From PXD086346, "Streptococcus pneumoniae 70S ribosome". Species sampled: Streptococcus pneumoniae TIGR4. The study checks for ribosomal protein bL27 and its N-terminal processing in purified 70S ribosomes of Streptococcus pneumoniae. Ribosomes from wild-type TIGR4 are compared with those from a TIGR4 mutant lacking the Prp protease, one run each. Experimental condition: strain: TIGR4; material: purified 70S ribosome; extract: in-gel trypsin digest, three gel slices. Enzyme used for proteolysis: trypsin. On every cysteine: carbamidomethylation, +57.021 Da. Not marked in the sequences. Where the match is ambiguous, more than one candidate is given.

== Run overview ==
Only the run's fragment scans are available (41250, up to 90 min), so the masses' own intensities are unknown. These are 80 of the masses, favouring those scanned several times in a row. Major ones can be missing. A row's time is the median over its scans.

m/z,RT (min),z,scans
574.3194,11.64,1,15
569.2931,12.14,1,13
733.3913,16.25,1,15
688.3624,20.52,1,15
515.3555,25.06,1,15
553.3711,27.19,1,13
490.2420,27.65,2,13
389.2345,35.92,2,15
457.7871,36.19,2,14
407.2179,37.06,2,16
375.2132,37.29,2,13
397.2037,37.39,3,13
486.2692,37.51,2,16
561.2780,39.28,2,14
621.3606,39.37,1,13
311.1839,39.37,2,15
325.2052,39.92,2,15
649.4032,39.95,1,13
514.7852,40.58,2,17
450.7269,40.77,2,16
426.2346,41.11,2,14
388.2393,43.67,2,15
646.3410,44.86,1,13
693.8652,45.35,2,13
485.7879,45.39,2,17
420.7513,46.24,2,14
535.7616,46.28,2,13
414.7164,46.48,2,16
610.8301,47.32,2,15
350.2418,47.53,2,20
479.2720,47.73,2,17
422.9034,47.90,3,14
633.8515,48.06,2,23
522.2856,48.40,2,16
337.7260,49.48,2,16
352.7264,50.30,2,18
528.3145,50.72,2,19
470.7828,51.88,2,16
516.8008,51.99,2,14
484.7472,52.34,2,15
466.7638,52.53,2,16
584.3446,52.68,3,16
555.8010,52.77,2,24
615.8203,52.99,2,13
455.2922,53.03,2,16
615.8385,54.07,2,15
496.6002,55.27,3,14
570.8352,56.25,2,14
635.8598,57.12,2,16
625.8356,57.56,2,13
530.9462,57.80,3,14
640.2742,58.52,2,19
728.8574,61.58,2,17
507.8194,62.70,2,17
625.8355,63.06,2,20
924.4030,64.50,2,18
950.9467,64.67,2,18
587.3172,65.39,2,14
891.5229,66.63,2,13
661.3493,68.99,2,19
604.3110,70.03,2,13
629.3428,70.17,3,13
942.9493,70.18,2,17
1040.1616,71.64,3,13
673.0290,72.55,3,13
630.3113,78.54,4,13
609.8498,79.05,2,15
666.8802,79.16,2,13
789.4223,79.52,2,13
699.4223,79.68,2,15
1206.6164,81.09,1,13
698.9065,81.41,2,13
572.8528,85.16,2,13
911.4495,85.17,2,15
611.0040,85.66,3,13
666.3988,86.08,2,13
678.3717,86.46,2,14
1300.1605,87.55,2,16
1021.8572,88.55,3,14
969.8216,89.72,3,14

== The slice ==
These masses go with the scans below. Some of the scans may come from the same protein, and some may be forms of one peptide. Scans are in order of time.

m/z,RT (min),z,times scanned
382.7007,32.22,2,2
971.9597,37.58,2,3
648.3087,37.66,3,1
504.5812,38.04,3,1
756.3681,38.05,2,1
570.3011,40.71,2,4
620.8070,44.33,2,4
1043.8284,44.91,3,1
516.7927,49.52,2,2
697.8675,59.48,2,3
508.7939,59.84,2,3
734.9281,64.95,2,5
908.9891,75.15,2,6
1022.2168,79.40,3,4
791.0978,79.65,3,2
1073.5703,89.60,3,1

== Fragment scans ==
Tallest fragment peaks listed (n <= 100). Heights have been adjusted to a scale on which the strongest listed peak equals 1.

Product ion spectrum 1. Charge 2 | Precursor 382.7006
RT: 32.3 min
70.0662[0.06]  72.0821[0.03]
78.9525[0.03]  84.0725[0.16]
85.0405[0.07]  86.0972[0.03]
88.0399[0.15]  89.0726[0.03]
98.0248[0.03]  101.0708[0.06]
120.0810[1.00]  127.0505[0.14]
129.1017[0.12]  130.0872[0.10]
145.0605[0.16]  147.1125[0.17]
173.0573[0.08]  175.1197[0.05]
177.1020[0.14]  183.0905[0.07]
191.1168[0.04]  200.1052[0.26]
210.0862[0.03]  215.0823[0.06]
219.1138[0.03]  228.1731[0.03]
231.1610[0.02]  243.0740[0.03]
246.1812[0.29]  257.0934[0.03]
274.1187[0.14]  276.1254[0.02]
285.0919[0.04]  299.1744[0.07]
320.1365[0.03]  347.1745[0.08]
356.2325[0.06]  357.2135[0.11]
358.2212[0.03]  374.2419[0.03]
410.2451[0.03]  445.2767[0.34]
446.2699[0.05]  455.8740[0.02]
Potential peptides:
1) DGFAQVK (fairly high)
Source protein: SsrA-binding protein (smpB, Q97R56)
Matched peaks: 72.0821 = imm V; 88.0399 = a1; 101.0708 = imm Q; 120.0810 = imm F; 129.1017 = y1-18; 130.0872 = y1-17; 145.0605 = a2; 147.1125 = y1; 173.0573 = b2; 191.1168 = internal-FA-28; 219.1138 = internal-FA; 246.1812 = y2; 357.2135 = y3-17; 374.2419 = y3; 445.2767 = y4

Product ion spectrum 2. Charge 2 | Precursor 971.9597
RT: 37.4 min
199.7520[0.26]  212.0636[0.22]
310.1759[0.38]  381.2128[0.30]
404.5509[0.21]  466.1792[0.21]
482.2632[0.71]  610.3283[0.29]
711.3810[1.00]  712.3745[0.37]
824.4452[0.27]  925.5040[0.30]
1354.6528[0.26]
Potential peptides:
1) SSVNNSNNNSTITQTAYK (fairly high)
Source protein: Serine protease (SP_2239, A0A0H2US63)
Matched peaks: 310.1759 = y2; 381.2128 = y3; 482.2632 = y4; 610.3283 = y5; 711.3810 = y6; 824.4452 = y7; 925.5040 = y8; 1354.6528 = y12

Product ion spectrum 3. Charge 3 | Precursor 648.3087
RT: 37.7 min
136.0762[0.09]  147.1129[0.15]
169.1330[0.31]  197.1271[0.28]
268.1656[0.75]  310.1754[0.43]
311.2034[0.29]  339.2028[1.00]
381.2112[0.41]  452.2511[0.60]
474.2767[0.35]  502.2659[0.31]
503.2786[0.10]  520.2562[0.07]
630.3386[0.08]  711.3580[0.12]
Potential peptides:
1) SSVNNSNNNSTITQTAYK (low)
Source protein: Serine protease (SP_2239, A0A0H2US63), if the peptide is right
Matched peaks: 136.0762 = imm Y; 147.1129 = y1; 310.1754 = y2; 381.2112 = y3; 711.3580 = y6

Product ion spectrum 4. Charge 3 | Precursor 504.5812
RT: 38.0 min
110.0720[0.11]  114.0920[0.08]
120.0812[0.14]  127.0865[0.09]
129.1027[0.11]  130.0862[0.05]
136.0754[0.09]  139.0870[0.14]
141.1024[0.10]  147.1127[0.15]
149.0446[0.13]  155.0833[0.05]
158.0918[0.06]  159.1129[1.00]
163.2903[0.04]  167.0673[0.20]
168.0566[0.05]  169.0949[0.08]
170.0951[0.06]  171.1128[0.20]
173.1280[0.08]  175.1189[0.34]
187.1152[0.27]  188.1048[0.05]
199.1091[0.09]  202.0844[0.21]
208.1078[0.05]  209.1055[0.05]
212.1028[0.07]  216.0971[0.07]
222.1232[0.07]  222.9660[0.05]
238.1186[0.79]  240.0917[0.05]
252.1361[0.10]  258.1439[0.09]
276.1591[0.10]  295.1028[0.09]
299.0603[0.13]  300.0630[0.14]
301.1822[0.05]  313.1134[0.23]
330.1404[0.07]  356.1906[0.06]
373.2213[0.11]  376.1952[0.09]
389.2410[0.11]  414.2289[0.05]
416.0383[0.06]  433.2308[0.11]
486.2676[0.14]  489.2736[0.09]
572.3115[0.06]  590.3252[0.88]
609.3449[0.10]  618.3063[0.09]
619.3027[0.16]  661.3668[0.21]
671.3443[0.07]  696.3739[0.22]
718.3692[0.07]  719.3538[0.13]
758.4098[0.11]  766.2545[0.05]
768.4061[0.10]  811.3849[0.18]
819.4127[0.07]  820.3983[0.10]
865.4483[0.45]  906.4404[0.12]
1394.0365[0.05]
Potential peptides:
1) SVQSNMPANGHLEK (fairly high)
Source protein: Serine protease (SP_2239, A0A0H2US63)
Matched peaks: 110.0720 = imm H; 129.1027 = y1-18; 130.0862 = y1-17; 147.1127 = y1; 159.1129 = a2; 169.0949 = b2-18; 258.1439 = y2-18; 276.1591 = y2; 330.1404 = internal-QSN; 376.1952 = y7-17^2+; 389.2410 = y3; 433.2308 = y8^2+; 768.4061 = y7; 865.4483 = y8

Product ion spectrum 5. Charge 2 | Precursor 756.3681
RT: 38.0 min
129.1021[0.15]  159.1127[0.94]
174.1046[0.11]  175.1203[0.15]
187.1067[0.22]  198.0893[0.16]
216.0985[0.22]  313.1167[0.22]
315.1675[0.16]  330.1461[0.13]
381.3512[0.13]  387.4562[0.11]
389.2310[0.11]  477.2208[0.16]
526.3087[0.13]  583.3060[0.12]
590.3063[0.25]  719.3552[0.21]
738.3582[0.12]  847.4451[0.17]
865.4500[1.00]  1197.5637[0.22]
Potential peptides:
1) SVQSNMPANGHLEK (fairly high)
Source protein: Serine protease (SP_2239, A0A0H2US63)
Matched peaks: 129.1021 = y1-18; 159.1127 = a2; 187.1067 = b2; 216.0985 = internal-QS; 315.1675 = b3; 477.2208 = internal-PANGH; 590.3063 = internal-PANGHL; 847.4451 = y8-18; 865.4500 = y8; 1197.5637 = y11

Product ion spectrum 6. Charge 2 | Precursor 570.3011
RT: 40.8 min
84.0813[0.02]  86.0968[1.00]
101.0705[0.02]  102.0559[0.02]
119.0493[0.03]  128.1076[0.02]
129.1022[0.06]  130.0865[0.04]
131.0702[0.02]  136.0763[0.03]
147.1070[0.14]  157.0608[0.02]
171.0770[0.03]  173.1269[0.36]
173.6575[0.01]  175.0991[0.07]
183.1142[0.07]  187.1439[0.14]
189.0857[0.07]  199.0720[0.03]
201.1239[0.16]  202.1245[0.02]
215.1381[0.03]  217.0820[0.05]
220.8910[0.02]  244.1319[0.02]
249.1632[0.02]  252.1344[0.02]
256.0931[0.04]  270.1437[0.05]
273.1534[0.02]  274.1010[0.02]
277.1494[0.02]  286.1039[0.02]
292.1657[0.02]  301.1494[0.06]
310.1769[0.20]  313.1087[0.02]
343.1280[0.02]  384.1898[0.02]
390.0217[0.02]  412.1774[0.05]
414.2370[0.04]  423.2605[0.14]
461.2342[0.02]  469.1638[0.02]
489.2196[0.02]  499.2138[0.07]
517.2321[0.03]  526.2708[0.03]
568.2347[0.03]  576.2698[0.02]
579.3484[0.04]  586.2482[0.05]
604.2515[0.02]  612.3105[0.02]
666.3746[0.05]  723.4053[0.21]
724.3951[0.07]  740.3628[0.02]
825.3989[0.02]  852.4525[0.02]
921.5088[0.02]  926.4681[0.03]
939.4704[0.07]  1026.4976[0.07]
Potential peptides:
1) ISSEGSGVIYK (high)
Source protein: Serine protease (SP_2239, A0A0H2US63)
Matched peaks: 84.0813 = imm K-17; 86.0968 = imm L/I; 102.0559 = imm E; 129.1022 = y1-18; 130.0865 = y1-17; 136.0763 = imm Y; 173.1269 = a2; 183.1142 = b2-18; 189.0857 = internal-SE-28; 199.0720 = internal-SE-18; 201.1239 = b2; 217.0820 = internal-SE; 256.0931 = internal-SEG-18; 270.1437 = b3-18; 274.1010 = internal-SEG; 292.1657 = y2-18; 301.1494 = internal-GSGV; 310.1769 = y2; 423.2605 = y3; 461.2342 = y9-18^2+; 579.3484 = y5; 666.3746 = y6; 723.4053 = y7; 852.4525 = y8; 939.4704 = y9; 1026.4976 = y10

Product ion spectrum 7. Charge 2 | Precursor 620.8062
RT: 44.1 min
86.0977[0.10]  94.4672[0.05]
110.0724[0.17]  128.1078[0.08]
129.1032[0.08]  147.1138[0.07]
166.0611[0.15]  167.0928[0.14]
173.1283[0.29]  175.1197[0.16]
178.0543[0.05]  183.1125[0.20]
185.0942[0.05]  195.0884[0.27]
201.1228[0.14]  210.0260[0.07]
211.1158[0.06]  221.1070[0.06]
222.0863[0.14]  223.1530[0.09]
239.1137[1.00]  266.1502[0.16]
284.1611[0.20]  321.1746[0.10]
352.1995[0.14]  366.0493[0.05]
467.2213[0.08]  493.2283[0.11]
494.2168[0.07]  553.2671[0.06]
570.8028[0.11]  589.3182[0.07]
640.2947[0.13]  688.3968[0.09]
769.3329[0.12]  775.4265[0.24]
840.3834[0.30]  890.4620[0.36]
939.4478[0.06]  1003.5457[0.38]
Potential peptides:
1) VTTVAEFGDSSK (high)
Source protein: Serine protease (SP_2239, A0A0H2US63)
Matched peaks: 129.1032 = y1-18; 147.1138 = y1; 173.1283 = a2; 183.1125 = b2-18; 201.1228 = b2; 284.1611 = b3-18; 321.1746 = y3; 493.2283 = y5; 640.2947 = y6; 769.3329 = y7; 840.3834 = y8; 939.4478 = y9
Probably co-isolated: THIDSVIATER (2+), giving 175.1197 = y1; 239.1137 = b2; 352.1995 = b3; 688.3968 = y6; 890.4620 = y8; 1003.5457 = y9

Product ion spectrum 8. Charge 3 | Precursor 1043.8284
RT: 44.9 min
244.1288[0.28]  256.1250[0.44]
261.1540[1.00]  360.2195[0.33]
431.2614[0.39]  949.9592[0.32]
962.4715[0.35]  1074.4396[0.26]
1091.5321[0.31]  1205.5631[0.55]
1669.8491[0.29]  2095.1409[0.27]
Potential peptides:
1) SSVNNSNNNSTITQTAYKNENSTTQAVNK (low)
Source protein: Serine protease (SP_2239, A0A0H2US63), if the peptide is right
Matched peaks: 244.1288 = y2-17; 256.1250 = b3-18; 261.1540 = y2; 360.2195 = y3; 431.2614 = y4; 962.4715 = y9; 1091.5321 = y10; 1205.5631 = y11

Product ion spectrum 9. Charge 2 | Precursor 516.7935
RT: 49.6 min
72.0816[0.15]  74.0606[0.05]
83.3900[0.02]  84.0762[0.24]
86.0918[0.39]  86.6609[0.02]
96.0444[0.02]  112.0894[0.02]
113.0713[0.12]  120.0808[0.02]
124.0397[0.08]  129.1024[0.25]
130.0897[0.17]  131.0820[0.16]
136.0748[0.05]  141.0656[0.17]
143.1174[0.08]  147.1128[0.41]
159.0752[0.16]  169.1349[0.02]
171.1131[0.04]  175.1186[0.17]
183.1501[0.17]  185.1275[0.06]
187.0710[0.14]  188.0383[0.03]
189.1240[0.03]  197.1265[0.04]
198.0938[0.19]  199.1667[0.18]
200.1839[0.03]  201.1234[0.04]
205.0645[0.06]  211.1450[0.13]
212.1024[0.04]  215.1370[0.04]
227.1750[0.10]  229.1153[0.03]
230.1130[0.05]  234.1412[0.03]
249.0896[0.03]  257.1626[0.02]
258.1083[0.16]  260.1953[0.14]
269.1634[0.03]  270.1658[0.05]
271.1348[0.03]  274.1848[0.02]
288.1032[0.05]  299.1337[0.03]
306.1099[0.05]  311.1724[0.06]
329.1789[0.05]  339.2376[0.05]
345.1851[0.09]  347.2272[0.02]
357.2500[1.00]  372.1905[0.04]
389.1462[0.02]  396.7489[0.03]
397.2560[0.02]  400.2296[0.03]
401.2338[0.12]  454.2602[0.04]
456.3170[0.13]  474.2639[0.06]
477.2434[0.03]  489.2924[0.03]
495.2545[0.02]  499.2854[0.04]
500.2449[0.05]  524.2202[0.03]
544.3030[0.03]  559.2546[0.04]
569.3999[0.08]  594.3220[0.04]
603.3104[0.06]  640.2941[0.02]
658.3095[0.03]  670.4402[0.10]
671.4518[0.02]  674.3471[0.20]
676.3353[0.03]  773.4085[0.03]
Potential peptides:
1) GTGM(+15.99)TLVPLK (high)
Source protein: SsrA-binding protein (smpB, Q97R56)
Matched peaks: 72.0816 = imm V; 74.0606 = imm T; 129.1024 = y1-18; 131.0820 = a2; 141.0656 = b2-18; 147.1128 = y1; 159.0752 = b2; 260.1953 = y2; 299.1337 = b4-64; 306.1099 = internal-TGM(+15.99); 339.2376 = y3-18; 357.2500 = y3; 456.3170 = y4; 559.2546 = b6-18; 569.3999 = y5; 670.4402 = y6; 676.3353 = b7

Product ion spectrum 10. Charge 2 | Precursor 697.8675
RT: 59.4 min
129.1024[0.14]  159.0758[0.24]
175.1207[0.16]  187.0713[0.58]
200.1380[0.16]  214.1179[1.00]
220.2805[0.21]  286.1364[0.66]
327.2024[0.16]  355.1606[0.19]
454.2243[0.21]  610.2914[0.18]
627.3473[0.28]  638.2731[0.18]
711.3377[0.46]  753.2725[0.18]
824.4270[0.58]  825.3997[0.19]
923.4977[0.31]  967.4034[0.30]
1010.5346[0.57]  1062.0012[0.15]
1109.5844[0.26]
Potential peptides:
1) DAVVSVITYSANR (high)
Source protein: Serine protease (SP_2239, A0A0H2US63)
Matched peaks: 159.0758 = a2; 175.1207 = y1; 187.0713 = b2; 286.1364 = b3; 454.2243 = b5-18; 610.2914 = y5; 711.3377 = y6; 824.4270 = y7; 923.4977 = y8; 1010.5346 = y9; 1109.5844 = y10

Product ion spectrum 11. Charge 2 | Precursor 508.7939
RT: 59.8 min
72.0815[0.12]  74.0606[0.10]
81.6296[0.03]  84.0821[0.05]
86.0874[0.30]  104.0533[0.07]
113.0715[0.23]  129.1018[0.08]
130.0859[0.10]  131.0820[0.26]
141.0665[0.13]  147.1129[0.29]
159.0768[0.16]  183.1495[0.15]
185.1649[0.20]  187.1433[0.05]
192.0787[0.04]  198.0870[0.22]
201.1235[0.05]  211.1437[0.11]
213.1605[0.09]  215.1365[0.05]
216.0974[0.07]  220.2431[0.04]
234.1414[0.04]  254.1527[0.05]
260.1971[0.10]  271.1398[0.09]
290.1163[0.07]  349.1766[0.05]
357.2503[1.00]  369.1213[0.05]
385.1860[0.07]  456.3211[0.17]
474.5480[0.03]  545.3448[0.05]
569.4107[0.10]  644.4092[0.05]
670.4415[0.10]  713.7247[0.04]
Against scan 9, this peptide measures about 16.00 Da lighter. The peaks in common include that scan's b2, y1, y2, y3, y4, y5 and y6.
Potential peptides:
1) GTGMTLVPLK (high)
Source protein: SsrA-binding protein (smpB, Q97R56)
Matched peaks: 72.0815 = imm V; 74.0606 = imm T; 84.0821 = imm K-17; 104.0533 = imm M; 129.1018 = y1-18; 130.0859 = y1-17; 131.0820 = a2; 141.0665 = b2-18; 147.1129 = y1; 159.0768 = b2; 183.1495 = internal-PL-28; 185.1649 = internal-LV-28; 198.0870 = b3-18; 211.1437 = internal-PL; 213.1605 = internal-LV; 216.0974 = b3; 260.1971 = y2; 290.1163 = internal-TGM; 357.2503 = y3; 456.3211 = y4; 569.4107 = y5; 670.4415 = y6

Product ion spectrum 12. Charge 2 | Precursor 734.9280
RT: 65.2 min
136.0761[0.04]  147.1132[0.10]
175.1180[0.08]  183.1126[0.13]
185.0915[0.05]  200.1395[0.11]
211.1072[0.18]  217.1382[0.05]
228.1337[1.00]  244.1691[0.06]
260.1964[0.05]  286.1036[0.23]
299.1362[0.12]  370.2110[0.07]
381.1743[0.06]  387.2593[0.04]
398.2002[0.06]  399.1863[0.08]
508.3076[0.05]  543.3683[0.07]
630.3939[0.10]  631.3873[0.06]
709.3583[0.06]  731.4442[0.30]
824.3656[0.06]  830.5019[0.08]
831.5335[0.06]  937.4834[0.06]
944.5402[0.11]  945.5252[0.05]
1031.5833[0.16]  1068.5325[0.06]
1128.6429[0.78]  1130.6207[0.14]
Potential peptides:
1) LNIPSNVTSGVIVR (high)
Source protein: Serine protease (SP_2239, A0A0H2US63)
Matched peaks: 175.1180 = y1; 185.0915 = internal-PS; 200.1395 = a2; 211.1072 = b2-17; 228.1337 = b2; 299.1362 = internal-PSN; 398.2002 = internal-PSNV; 543.3683 = y5; 630.3939 = y6; 731.4442 = y7; 830.5019 = y8; 944.5402 = y9; 1031.5833 = y10; 1128.6429 = y11

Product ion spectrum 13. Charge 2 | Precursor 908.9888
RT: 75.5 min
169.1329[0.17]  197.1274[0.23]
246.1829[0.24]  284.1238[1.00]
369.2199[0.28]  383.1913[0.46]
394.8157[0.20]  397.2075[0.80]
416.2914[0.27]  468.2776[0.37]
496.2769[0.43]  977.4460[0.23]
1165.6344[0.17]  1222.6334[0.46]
Potential peptides:
1) VPGEIVGADTFSDIAVVK (fairly high)
Source protein: Serine protease (SP_2239, A0A0H2US63)
Matched peaks: 169.1329 = a2; 197.1274 = b2; 246.1829 = y2; 284.1238 = internal-PGE; 383.1913 = b4; 397.2075 = internal-PGEI; 416.2914 = y4; 496.2769 = b5; 1222.6334 = y12

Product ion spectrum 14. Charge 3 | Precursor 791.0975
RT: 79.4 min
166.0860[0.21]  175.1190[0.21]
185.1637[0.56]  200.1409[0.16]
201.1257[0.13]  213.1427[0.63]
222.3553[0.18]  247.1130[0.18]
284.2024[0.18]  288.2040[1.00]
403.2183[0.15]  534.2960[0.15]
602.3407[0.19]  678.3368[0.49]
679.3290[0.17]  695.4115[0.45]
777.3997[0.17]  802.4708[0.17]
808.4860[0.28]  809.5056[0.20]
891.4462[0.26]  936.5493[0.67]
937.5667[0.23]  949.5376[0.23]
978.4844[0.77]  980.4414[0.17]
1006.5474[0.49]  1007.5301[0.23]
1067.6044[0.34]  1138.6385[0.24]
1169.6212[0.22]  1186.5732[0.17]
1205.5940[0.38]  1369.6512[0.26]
Potential peptides:
1) VTRPALGIQMVNLSNVSTSDIR (high)
Source protein: Serine protease (SP_2239, A0A0H2US63)
Matched peaks: 175.1190 = y1; 201.1257 = b2; 288.2040 = y2; 534.2960 = b10^2+; 678.3368 = y6; 695.4115 = b7; 777.3997 = y7; 808.4860 = b8; 891.4462 = y8; 936.5493 = b9; 978.4844 = y9; 1067.6044 = b10; 1205.5940 = y11

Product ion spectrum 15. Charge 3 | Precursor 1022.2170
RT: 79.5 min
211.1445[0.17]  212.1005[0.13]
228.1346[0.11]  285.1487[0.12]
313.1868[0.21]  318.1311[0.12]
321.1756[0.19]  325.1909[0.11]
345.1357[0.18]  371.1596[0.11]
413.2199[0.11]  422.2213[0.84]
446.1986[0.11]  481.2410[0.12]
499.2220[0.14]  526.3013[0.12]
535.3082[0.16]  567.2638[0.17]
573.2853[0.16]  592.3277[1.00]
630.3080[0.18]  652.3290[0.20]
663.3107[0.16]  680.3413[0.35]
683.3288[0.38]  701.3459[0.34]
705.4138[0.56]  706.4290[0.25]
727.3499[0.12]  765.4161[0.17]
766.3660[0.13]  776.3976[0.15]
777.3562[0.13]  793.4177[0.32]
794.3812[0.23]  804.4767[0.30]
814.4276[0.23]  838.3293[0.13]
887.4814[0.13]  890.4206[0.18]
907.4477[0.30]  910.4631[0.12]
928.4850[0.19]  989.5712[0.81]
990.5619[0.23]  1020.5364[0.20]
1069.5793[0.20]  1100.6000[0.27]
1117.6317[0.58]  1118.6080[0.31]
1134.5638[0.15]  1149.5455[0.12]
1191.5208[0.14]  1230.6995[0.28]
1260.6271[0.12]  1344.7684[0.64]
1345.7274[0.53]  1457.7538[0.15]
Potential peptides:
1) AIQTDTAINPGNSGGPLINIQGQVIGITSSK (high)
Source protein: Serine protease (SP_2239, A0A0H2US63)
Matched peaks: 211.1445 = internal-PL; 228.1346 = internal-IN; 313.1868 = b3; 318.1311 = internal-TDT; 321.1756 = y3; 422.2213 = y4; 535.3082 = y5; 592.3277 = y6; 630.3080 = b6; 683.3288 = b7-18; 701.3459 = b7; 705.4138 = y7; 804.4767 = y8; 814.4276 = b8; 910.4631 = b9-18; 928.4850 = b9; 989.5712 = y10; 1100.6000 = y11-17; 1117.6317 = y11; 1230.6995 = y12; 1344.7684 = y13

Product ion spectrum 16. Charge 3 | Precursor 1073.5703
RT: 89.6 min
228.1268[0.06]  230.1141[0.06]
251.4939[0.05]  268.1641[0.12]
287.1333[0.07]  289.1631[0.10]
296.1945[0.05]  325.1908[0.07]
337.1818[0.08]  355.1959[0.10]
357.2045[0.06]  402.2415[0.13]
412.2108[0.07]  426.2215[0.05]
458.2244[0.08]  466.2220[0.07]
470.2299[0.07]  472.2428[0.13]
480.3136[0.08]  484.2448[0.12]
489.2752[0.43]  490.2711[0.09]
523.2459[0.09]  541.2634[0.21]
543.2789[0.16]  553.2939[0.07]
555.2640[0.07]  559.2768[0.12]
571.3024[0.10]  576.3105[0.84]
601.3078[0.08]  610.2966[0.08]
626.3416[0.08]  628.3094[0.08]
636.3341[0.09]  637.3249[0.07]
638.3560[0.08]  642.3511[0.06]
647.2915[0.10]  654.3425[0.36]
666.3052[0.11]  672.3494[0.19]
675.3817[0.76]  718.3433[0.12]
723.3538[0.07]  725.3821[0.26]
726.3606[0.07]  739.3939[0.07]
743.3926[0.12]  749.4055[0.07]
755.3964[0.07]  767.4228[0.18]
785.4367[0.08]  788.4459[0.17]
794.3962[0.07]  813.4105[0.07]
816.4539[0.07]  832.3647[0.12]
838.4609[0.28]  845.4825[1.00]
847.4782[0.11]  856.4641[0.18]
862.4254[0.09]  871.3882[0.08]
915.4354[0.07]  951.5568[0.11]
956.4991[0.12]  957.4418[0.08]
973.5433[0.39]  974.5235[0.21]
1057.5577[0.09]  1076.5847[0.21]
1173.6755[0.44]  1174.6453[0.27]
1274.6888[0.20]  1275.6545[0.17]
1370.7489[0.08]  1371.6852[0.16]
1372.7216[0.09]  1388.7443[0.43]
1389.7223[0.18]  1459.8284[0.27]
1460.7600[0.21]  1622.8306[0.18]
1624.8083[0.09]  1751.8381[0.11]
Potential peptides:
1) LTVGETAIAIGSPLGSEYANTVTQGIVSSLNR (low)
2) LTVGETAIAIGSPLGSEYANTVTQGIVSSINR (low)
These differ only by I and L, which have the same mass.
Source protein: Serine protease (SP_2239, A0A0H2US63)
Matched peaks under the best match: 230.1141 = internal-TQ; 268.1641 = internal-PLG; 287.1333 = internal-ANT; 289.1631 = y2; 296.1945 = b3-18; 355.1959 = internal-IGSP; 402.2415 = y3; 472.2428 = y4-17; 489.2752 = y4; 559.2768 = y5-17; 576.3105 = y5; 601.3078 = b6; 654.3425 = b7-18; 672.3494 = b7; 675.3817 = y6; 767.4228 = b8-18; 785.4367 = b8; 838.4609 = b9-18; 845.4825 = y8; 856.4641 = b9; 951.5568 = b10-18; 956.4991 = y9-17; 973.5433 = y9; 1057.5577 = y10-17; 1173.6755 = y11; 1274.6888 = y12; 1370.7489 = y13-18; 1388.7443 = y13; 1622.8306 = y15

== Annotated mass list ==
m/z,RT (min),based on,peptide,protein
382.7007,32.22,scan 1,DGFAQVK,smpB
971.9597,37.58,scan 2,SSVNNSNNNSTITQTAYK,Serine protease (A0A0H2US63)
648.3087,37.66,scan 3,SSVNNSNNNSTITQTAYK (uncertain),"Serine protease (A0A0H2US63), if the peptide is right"
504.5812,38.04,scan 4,SVQSNMPANGHLEK,Serine protease (A0A0H2US63)
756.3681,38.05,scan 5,SVQSNMPANGHLEK,Serine protease (A0A0H2US63)
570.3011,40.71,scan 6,ISSEGSGVIYK,Serine protease (A0A0H2US63)
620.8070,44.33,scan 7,VTTVAEFGDSSK,Serine protease (A0A0H2US63)
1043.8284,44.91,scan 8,SSVNNSNNNSTITQTAYKNENSTTQAVNK (uncertain),"Serine protease (A0A0H2US63), if the peptide is right"
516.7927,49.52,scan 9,GTGM(+15.99)TLVPLK,smpB
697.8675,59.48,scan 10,DAVVSVITYSANR,Serine protease (A0A0H2US63)
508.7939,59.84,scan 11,GTGMTLVPLK,smpB
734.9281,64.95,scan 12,LNIPSNVTSGVIVR,Serine protease (A0A0H2US63)
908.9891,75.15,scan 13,VPGEIVGADTFSDIAVVK,Serine protease (A0A0H2US63)
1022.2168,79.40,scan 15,AIQTDTAINPGNSGGPLINIQGQVIGITSSK,Serine protease (A0A0H2US63)
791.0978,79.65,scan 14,VTRPALGIQMVNLSNVSTSDIR,Serine protease (A0A0H2US63)
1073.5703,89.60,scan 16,LTVGETAIAIGSPLGSEYANTVTQGIVSSLNR (I or L uncertain),Serine protease (A0A0H2US63)

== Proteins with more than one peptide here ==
- Scans 1, 9 and 11: 2 peptides of SsrA-binding protein (smpB, Q97R56). These scans cover residues 48-54 and 100-109 of its 155 residues.
- Scans 2, 4, 5, 6, 7, 10, 12, 13, 14, 15 and 16: 10 peptides of Serine protease (SP_2239, A0A0H2US63). These scans cover residues 39-56, 70-82, 99-109, 140-157, 163-206, 222-252, 286-307 and 309-336 of its 393 residues. Scans 3 and 8 may belong here too.